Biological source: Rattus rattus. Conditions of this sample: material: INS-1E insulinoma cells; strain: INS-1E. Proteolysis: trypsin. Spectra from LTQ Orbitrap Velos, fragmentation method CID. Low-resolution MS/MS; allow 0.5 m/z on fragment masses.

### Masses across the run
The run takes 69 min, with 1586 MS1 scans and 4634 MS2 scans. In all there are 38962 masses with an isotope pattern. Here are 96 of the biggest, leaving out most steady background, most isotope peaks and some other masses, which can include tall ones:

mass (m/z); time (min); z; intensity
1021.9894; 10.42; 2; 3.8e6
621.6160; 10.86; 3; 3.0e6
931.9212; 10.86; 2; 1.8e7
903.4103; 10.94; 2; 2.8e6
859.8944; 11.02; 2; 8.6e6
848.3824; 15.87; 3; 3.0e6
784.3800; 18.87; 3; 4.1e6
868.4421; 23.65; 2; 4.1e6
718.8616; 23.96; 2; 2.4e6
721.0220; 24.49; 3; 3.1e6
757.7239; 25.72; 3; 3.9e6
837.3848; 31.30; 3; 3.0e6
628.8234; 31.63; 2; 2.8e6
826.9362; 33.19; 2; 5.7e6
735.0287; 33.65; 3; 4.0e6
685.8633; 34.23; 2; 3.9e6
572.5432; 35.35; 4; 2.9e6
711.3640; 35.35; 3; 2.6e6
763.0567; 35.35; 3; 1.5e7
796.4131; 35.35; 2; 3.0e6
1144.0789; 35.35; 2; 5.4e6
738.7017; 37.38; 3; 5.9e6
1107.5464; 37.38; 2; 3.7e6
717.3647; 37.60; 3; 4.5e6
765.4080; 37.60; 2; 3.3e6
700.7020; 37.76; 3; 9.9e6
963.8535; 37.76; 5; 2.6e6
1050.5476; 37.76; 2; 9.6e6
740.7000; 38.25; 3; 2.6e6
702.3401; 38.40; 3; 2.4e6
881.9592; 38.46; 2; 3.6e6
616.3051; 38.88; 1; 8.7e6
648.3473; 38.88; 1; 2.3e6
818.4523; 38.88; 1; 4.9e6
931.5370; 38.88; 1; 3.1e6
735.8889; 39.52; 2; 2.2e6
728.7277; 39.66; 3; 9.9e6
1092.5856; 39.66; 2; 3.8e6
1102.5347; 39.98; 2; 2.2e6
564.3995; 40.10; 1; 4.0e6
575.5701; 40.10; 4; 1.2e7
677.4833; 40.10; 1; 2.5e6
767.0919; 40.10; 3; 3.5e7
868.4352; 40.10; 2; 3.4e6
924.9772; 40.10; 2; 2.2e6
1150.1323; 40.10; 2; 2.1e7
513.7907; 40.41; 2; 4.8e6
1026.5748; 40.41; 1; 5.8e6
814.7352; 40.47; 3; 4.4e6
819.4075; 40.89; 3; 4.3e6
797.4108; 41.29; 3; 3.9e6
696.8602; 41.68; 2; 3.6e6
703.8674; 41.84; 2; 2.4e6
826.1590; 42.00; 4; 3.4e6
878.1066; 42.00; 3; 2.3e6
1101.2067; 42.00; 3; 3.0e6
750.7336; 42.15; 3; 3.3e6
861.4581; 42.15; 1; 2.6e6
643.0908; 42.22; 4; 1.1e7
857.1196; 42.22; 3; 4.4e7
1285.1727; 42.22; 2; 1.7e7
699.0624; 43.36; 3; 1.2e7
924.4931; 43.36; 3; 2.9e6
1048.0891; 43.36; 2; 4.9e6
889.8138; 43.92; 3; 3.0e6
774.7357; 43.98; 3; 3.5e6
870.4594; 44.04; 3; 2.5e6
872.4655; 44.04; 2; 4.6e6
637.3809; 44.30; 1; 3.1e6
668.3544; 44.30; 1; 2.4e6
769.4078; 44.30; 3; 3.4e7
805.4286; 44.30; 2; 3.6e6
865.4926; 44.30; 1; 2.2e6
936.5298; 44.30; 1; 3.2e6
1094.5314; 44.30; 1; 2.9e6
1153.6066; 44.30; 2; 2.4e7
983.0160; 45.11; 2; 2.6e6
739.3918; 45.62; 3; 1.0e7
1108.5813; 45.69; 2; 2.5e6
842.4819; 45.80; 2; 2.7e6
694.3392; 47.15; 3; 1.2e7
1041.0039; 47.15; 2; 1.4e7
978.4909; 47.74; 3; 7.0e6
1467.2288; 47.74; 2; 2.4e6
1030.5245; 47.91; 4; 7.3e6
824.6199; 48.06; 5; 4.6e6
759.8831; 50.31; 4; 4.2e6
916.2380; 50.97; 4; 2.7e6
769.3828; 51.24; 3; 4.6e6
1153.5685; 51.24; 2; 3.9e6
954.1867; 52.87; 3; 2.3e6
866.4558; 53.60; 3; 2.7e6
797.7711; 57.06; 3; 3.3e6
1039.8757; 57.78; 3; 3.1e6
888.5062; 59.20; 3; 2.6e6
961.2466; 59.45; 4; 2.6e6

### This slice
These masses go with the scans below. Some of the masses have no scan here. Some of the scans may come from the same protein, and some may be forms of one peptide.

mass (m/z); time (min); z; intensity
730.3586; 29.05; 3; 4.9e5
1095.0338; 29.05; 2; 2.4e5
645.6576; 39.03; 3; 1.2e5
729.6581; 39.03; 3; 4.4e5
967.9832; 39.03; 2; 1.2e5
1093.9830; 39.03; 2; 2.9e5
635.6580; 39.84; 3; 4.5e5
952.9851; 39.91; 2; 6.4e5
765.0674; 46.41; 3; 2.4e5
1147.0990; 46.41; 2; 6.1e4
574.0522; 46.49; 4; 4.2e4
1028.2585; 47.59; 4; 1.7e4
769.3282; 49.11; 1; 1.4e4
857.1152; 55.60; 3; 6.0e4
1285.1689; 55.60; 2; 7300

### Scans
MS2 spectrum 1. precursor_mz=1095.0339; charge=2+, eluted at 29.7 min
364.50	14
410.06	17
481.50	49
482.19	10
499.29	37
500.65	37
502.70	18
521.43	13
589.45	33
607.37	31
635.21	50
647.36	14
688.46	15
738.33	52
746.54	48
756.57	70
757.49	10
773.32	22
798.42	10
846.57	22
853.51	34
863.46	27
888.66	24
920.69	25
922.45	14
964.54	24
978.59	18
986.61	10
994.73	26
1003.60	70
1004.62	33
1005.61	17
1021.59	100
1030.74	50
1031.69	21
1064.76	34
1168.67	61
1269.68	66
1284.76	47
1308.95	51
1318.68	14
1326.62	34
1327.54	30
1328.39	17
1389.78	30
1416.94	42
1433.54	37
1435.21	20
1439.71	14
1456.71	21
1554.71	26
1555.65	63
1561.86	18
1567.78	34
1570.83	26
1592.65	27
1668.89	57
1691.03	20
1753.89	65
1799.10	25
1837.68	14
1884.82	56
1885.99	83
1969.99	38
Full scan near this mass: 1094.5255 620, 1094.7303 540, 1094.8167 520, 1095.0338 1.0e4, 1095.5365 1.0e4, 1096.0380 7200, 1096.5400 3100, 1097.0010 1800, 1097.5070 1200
Peaks accounted for: y5 = 499.29 | y8 = 756.57 | y12 = 1168.67 | y13 = 1269.68 | y14 = 1326.62 | y16 = 1554.71 | y17 = 1668.89 | b2 = 521.43 | b5 = 863.46 | b6 = 920.69 | b7 = 1021.59 | b10 = 1318.68 | b11 = 1433.54 | b13 = 1561.86 | b14 = 1691.03 | y5-H2O = 481.50 | b5-NH3 = 846.57 | b7-H2O = 1003.60 | a1 = 364.50 | a3 = 607.37 | b3 or y13(2+) = 635.21 | y8 iso1 = 757.49 | b7-H2O iso1 = 1004.62 | y14 iso1 = 1327.54
Candidate: (itraq8)-SENVEGTPAEDGAEPGGLR 99%
Source protein: DNA topoisomerase 2 (Top2a, A0A8I6ADA9, Rattus norvegicus)

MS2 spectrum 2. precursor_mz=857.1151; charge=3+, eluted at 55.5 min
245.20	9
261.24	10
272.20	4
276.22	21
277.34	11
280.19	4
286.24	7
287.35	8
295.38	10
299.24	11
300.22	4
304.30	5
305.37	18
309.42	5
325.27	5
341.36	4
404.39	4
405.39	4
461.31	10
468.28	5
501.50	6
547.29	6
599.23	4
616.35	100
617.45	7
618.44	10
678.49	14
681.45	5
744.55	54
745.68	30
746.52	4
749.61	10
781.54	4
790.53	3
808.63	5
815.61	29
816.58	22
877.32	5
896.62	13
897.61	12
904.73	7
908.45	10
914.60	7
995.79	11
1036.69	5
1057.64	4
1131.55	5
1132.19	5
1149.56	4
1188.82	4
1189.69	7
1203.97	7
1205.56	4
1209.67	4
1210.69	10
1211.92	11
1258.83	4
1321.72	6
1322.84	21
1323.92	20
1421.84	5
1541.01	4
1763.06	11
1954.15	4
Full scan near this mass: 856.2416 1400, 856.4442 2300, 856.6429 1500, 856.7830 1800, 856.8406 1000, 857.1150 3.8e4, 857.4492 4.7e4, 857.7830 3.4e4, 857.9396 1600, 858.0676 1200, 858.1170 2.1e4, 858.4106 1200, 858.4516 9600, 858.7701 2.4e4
Peaks accounted for: y2 = 276.22 | y3 = 404.39 | y5 = 616.35 | y6 = 744.55 | y7 = 815.61 | y8 = 914.60 | b3 = 678.49 | b4 = 749.61 | b5 = 896.62 | b6 = 995.79 | b8 = 1209.67 | b9 = 1322.84 | b11 = 1541.01 | b15 = 1954.15 | y4-H2O = 501.50 | b14-H2O(2+) = 904.73 | y5 iso1 = 617.45 | y6 iso1 = 745.68 | b9 iso1 = 1323.92
Candidate: (itraq8)-M(ox)LIAM(ox)VDVIFADVAQPDQTR 99%
Source protein: rRNA 2'-O-methyltransferase fibrillarin (Fbl, P22509, Rattus norvegicus)

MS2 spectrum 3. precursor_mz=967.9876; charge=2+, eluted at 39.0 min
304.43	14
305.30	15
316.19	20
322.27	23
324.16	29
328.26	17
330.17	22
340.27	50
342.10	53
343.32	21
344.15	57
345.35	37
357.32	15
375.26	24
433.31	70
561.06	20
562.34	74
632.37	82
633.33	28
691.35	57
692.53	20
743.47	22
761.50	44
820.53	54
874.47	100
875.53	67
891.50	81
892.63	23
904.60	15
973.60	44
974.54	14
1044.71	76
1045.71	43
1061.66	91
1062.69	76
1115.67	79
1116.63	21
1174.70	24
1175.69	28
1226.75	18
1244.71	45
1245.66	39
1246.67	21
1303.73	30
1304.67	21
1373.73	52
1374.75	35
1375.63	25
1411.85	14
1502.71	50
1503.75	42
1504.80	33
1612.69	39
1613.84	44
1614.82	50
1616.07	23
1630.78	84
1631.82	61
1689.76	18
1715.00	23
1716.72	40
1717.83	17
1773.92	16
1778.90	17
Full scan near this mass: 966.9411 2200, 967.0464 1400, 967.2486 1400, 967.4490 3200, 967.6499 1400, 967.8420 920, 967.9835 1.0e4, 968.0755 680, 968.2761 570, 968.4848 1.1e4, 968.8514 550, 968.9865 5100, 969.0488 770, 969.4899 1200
Peaks accounted for: y3 = 375.26 | y6 = 632.37 | y7 = 761.50 | y8 = 874.47 | y9 = 973.60 | y10 = 1044.71 | y11 = 1115.67 | y12 = 1244.71 | y13 = 1373.73 | y14 = 1502.71 | b1 = 433.31 | b2 = 562.34 | b3 = 691.35 | b4 = 820.53 | b5 = 891.50 | b7 = 1061.66 | b8 = 1174.70 | b9 = 1303.73 | b13 = 1689.76 | y3-H2O = 357.32 | y12-H2O = 1226.75 | y6 iso1 = 633.33 | b3 iso1 = 692.53 | y8 iso1 = 875.53 | b5 iso1 = 892.63 | y9 iso1 = 974.54 | y10 iso1 = 1045.71 | b7 iso1 = 1062.69 | y11 iso1 = 1116.63 | y12 iso1 = 1245.66 | b9 iso1 = 1304.67 | y14 iso1 = 1503.75
Candidate: (itraq8)-QEEEAAVLEAGEEAR 99%
Source protein: Myosin heavy chain 14 (Myh14, A0A8I6A9A3, Rattus norvegicus)

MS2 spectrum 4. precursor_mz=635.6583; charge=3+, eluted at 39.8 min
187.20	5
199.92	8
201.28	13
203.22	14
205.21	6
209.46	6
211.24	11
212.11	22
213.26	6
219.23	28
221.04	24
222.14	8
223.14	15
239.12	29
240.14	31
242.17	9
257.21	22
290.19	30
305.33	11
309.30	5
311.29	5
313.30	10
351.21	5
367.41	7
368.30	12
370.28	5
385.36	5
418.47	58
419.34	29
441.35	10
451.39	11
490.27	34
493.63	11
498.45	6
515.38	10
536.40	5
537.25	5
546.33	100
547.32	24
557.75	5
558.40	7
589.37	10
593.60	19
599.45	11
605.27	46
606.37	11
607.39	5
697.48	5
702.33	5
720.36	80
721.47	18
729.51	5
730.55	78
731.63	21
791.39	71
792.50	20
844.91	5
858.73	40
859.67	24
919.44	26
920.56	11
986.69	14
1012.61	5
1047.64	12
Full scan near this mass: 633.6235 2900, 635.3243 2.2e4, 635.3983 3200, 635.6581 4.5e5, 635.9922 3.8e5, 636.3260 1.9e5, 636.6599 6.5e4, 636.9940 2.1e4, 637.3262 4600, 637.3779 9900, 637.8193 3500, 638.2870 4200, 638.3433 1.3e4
Peaks accounted for: y2 = 290.19 | y4 = 490.27 | y5 = 605.27 | y6 = 720.36 | y7 = 791.39 | y8 = 919.44 | y9 = 1047.64 | b1 = 418.47 | b2 = 546.33 | b4 = 730.55 | b5 = 858.73 | b6 = 986.69 | b8(2+) = 593.60 | y6-H2O = 702.33 | y8-H2O(2+) = 451.39 | y9-H2O(2+) = 515.38 | b3-H2O = 599.45 | a3 = 589.37 | b2 iso1 = 547.32 | y5 iso1 = 606.37 | y6 iso1 = 721.47 | b4 iso1 = 731.63 | y7 iso1 = 792.50 | b5 iso1 = 859.67 | y8 iso1 = 920.56
Candidate: (itraq8)-IQALQQQADDAEDR 99%
Source protein: Tropomyosin alpha-4 chain (Tpm4, P09495, Rattus norvegicus)

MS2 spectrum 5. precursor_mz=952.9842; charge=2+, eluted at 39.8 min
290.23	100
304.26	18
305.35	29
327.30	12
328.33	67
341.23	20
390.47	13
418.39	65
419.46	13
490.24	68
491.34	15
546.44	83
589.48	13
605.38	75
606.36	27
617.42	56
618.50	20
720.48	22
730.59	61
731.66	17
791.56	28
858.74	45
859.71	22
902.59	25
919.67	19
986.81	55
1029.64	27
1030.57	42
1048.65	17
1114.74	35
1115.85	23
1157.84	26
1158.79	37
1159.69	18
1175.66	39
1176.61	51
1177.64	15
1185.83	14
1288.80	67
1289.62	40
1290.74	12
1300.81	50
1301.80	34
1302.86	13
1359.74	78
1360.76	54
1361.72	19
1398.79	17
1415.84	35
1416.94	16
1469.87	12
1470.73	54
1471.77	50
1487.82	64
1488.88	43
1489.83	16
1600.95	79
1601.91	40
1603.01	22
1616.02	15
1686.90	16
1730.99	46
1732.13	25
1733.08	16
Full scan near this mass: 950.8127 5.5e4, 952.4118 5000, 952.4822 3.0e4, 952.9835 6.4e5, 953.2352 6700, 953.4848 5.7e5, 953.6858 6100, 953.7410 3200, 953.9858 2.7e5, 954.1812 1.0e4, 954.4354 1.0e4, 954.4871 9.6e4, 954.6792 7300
The same neutral mass as scan 4, at another charge and at about the same time. The peaks in common include that scan's b5, b6, y2, y4, y5, y6, y7 and y8.
Peaks accounted for: y2 = 290.23 | y4 = 490.24 | y5 = 605.38 | y6 = 720.48 | y7 = 791.56 | y8 = 919.67 | y10 = 1175.66 | y11 = 1288.80 | y12 = 1359.74 | y13 = 1487.82 | b1 = 418.39 | b2 = 546.44 | b3 = 617.42 | b4 = 730.59 | b5 = 858.74 | b6 = 986.81 | b7 = 1114.74 | b8 = 1185.83 | b9 = 1300.81 | b10 = 1415.84 | b12 = 1616.02 | b13 = 1730.99 | b10-NH3 = 1398.79 | b11-NH3 = 1469.87 | a1 = 390.47 | a3 = 589.48 | a8 = 1157.84 | b1 iso1 = 419.46 | y4 iso1 = 491.34 | y5 iso1 = 606.36 | b3 iso1 = 618.50 | b4 iso1 = 731.66 | b5 iso1 = 859.71 | b7 iso1 = 1115.85 | y11 iso1 = 1289.62 | b9 iso1 = 1301.80 | y12 iso1 = 1360.76 | b10 iso1 = 1416.94 | y13 iso1 = 1488.88 | b13 iso1 = 1732.13
Candidate: (itraq8)-IQALQQQADDAEDR 99%
Source protein: Tropomyosin alpha-4 chain (Tpm4, P09495, Rattus norvegicus)

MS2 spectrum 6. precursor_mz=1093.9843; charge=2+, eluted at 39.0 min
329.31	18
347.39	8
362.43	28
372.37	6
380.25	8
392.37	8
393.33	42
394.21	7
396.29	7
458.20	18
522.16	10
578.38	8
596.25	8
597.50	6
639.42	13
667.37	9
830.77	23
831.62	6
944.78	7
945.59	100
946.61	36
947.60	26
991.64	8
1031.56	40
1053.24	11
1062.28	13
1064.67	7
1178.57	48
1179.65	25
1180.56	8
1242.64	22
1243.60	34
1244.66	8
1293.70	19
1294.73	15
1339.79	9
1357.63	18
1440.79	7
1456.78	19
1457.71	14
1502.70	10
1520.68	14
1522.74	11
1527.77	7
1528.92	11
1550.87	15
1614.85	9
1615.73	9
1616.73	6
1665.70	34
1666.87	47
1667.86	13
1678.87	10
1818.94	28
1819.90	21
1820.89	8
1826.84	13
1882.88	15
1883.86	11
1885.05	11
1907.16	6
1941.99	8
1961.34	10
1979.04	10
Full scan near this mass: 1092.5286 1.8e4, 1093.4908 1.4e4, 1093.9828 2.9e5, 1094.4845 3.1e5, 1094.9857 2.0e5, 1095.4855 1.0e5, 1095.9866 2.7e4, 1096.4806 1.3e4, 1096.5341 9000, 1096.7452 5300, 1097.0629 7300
Peaks accounted for: y3 = 393.33 | y10 = 1242.64 | y11 = 1357.63 | y12 = 1520.68 | y14 = 1678.87 | b1 = 362.43 | b4 = 667.37 | b6 = 945.59 | b9 = 1293.70 | b11 = 1550.87 | b12 = 1665.70 | b14 = 1941.99 | y8-NH3 = 991.64 | y12-H2O = 1502.70 | b3-H2O = 578.38 | a4 = 639.42 | a7 = 1064.67 | y3 iso1 = 394.21 | b6 iso1 = 946.61 | b9 iso1 = 1294.73
Candidate: (itraq8)-GFSAYDFSNQEDEM(ox)AR 99%
Source protein: Cathepsin O (Ctso, A0A8I6APT4, Rattus norvegicus)

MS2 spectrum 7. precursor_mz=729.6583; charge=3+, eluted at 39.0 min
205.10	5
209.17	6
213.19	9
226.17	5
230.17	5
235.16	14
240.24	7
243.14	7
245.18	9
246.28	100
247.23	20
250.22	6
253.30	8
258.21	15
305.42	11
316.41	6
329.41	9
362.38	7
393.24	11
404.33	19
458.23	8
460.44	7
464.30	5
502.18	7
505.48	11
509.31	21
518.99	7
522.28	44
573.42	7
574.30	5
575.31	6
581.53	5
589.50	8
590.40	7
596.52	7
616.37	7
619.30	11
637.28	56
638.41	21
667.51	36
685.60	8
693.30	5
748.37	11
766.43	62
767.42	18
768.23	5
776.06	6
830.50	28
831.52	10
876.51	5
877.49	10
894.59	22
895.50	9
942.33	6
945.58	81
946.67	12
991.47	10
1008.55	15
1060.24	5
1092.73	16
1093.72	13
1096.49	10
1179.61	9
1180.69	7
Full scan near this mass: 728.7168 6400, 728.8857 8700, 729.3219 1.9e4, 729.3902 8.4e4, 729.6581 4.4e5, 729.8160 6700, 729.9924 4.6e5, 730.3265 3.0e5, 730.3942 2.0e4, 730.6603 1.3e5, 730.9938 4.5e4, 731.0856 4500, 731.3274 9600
The same neutral mass as scan 6, at another charge and at about the same time. Shared peaks include scan 6's b1, b4, b6 and y3.
Peaks accounted for: y2 = 246.28 | y3 = 393.24 | y4 = 522.28 | y5 = 637.28 | y6 = 766.43 | y7 = 894.59 | y8 = 1008.55 | b1 = 362.38 | b2 = 509.31 | b3 = 596.52 | b4 = 667.51 | b5 = 830.50 | b6 = 945.58 | b7 = 1092.73 | b8 = 1179.61 | b11(2+) = 776.06 | y5-H2O = 619.30 | y6-H2O = 748.37 | y7-H2O = 876.51 | y7-NH3 = 877.49 | y8-NH3 = 991.47 | b8-H2O(2+) = 581.53 | y5 iso1 = 638.41 | y6 iso1 = 767.42 | b5 iso1 = 831.52 | y7 iso1 = 895.50 | b6 iso1 = 946.67 | b7 iso1 = 1093.72 | b8 iso1 = 1180.69
Candidate: (itraq8)-GFSAYDFSNQEDEM(ox)AR 99%
Source protein: Cathepsin O (Ctso, A0A8I6APT4, Rattus norvegicus)

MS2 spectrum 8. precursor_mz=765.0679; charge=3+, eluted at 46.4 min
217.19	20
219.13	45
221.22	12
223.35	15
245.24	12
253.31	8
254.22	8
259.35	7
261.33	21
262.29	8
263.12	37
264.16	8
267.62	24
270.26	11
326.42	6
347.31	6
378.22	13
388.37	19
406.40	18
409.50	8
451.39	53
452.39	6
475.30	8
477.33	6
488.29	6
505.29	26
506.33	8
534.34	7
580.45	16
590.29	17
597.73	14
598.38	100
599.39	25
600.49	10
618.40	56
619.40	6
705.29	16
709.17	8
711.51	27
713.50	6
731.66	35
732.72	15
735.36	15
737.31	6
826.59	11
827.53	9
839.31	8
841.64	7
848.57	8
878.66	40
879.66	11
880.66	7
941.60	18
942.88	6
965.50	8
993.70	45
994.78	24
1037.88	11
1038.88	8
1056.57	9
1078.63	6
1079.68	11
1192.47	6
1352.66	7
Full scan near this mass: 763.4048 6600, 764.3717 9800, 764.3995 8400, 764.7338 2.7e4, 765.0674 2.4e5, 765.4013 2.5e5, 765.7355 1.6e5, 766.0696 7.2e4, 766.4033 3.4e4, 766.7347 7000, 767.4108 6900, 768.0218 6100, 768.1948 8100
Peaks accounted for: y1 = 451.39 | y2 = 598.38 | y3 = 711.51 | y4 = 826.59 | y5 = 941.60 | y6 = 1056.57 | b1 = 406.40 | b2 = 505.29 | b2(2+) = 253.31 | b3 = 618.40 | b4 = 731.66 | b5 = 878.66 | b6 = 993.70 | b9 = 1352.66 | b12(2+) = 848.57 | y2-H2O = 580.45 | b4-H2O = 713.50 | a1 = 378.22 | a2 = 477.33 | y1 iso1 = 452.39 | b2 iso1 = 506.33 | y2 iso1 = 599.39 | b4 iso1 = 732.72 | b5 iso1 = 879.66 | b6 iso1 = 994.78
Candidate: (itraq8)-TVILM(ox)DPFDDDLM(ox)K(itraq8) 99%
Source protein: Long-chain-fatty-acid--CoA ligase 5 (Acsl5, O88813, Rattus norvegicus)

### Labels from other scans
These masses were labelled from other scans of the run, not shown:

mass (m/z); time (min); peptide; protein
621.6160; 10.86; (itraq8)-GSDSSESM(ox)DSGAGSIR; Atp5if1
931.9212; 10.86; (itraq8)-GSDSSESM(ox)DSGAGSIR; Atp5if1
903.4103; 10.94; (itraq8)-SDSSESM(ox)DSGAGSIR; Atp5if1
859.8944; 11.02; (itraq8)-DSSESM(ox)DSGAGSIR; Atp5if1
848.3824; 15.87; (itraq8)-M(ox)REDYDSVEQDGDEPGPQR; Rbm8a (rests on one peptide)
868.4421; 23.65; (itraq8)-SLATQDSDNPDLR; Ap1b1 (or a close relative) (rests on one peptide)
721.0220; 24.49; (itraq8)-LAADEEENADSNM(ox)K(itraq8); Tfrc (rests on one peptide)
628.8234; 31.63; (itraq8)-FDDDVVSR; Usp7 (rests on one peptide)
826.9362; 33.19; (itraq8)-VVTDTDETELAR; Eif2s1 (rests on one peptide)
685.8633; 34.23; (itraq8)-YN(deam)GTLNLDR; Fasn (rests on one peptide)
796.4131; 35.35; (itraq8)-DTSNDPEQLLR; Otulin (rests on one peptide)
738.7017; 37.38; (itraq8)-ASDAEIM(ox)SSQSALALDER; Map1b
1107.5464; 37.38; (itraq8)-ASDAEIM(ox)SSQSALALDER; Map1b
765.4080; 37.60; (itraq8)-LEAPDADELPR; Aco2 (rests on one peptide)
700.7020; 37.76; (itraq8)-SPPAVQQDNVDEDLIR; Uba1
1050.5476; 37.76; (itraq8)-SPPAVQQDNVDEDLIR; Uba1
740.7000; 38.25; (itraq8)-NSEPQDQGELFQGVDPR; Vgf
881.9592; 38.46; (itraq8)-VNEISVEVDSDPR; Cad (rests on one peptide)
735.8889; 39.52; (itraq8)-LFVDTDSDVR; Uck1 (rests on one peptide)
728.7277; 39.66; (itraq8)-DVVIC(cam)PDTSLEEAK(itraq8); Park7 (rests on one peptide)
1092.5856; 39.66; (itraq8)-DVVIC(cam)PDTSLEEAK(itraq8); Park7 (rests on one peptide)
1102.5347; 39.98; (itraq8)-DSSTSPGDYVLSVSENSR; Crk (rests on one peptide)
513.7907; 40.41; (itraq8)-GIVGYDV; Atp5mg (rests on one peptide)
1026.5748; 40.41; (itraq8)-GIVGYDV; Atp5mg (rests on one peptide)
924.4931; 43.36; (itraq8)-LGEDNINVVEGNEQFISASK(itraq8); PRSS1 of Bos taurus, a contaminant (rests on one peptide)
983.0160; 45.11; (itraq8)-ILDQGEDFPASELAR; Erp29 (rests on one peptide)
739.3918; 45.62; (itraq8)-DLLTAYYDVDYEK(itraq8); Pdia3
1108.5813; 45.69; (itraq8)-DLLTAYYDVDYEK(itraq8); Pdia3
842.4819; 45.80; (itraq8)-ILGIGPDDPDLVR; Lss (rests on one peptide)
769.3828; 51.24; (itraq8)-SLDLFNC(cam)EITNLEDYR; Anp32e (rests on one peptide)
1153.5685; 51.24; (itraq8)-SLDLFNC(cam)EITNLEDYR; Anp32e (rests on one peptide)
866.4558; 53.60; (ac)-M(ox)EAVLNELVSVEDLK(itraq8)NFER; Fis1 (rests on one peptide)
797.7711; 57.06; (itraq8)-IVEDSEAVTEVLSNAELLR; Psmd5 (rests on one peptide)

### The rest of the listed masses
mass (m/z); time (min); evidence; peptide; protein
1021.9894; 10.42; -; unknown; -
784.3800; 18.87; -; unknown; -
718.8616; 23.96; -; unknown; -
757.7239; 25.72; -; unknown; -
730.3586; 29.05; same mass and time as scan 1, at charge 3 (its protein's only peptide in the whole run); (itraq8)-SENVEGTPAEDGAEPGGLR; Top2a (rests on one peptide)
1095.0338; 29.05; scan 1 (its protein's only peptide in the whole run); (itraq8)-SENVEGTPAEDGAEPGGLR; Top2a (rests on one peptide)
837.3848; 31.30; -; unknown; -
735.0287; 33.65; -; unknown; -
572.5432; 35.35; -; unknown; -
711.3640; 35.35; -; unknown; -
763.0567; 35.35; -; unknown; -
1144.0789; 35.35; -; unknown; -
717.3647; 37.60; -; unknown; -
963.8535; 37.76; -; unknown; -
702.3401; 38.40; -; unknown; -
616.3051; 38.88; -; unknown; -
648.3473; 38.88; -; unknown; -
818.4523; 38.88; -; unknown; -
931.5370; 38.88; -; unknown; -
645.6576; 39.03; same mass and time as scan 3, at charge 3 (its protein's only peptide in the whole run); (itraq8)-QEEEAAVLEAGEEAR; Myh14 (rests on one peptide)
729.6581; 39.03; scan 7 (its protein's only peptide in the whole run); (itraq8)-GFSAYDFSNQEDEM(ox)AR; Ctso (rests on one peptide)
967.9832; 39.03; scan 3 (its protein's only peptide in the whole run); (itraq8)-QEEEAAVLEAGEEAR; Myh14 (rests on one peptide)
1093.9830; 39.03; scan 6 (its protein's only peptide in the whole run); (itraq8)-GFSAYDFSNQEDEM(ox)AR; Ctso (rests on one peptide)
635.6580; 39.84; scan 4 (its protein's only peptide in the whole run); (itraq8)-IQALQQQADDAEDR; Tpm4 (rests on one peptide)
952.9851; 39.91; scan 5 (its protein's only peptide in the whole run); (itraq8)-IQALQQQADDAEDR; Tpm4 (rests on one peptide)
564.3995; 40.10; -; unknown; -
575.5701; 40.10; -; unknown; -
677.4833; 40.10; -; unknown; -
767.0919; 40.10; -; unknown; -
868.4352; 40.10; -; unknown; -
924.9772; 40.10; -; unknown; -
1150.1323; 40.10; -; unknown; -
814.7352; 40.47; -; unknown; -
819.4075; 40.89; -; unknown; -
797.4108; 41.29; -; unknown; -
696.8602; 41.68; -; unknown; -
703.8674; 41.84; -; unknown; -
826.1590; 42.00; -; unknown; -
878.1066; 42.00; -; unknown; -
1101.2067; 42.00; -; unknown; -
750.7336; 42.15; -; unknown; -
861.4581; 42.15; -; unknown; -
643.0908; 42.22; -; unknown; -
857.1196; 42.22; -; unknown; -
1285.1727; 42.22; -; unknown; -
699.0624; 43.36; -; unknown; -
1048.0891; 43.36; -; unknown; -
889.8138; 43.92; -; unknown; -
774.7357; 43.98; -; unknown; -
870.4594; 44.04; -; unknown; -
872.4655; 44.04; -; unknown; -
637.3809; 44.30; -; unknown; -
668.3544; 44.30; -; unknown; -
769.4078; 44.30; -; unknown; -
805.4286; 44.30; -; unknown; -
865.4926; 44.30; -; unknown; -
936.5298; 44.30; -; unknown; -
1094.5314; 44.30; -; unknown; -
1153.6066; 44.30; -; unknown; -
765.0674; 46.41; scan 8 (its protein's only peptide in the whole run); (itraq8)-TVILM(ox)DPFDDDLM(ox)K(itraq8); Acsl5 (rests on one peptide)
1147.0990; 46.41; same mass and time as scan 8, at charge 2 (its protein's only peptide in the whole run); (itraq8)-TVILM(ox)DPFDDDLM(ox)K(itraq8); Acsl5 (rests on one peptide)
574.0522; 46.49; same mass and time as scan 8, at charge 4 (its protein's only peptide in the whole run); (itraq8)-TVILM(ox)DPFDDDLM(ox)K(itraq8); Acsl5 (rests on one peptide)
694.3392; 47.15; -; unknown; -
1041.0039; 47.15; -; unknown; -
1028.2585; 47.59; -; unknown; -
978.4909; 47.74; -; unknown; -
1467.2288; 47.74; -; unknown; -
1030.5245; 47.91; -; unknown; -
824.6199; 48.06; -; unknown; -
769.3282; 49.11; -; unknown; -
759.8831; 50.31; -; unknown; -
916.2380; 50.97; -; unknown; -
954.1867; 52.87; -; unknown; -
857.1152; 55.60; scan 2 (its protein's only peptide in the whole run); (itraq8)-M(ox)LIAM(ox)VDVIFADVAQPDQTR; Fbl (rests on one peptide)
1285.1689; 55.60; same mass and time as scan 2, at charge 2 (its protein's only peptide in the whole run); (itraq8)-M(ox)LIAM(ox)VDVIFADVAQPDQTR; Fbl (rests on one peptide)
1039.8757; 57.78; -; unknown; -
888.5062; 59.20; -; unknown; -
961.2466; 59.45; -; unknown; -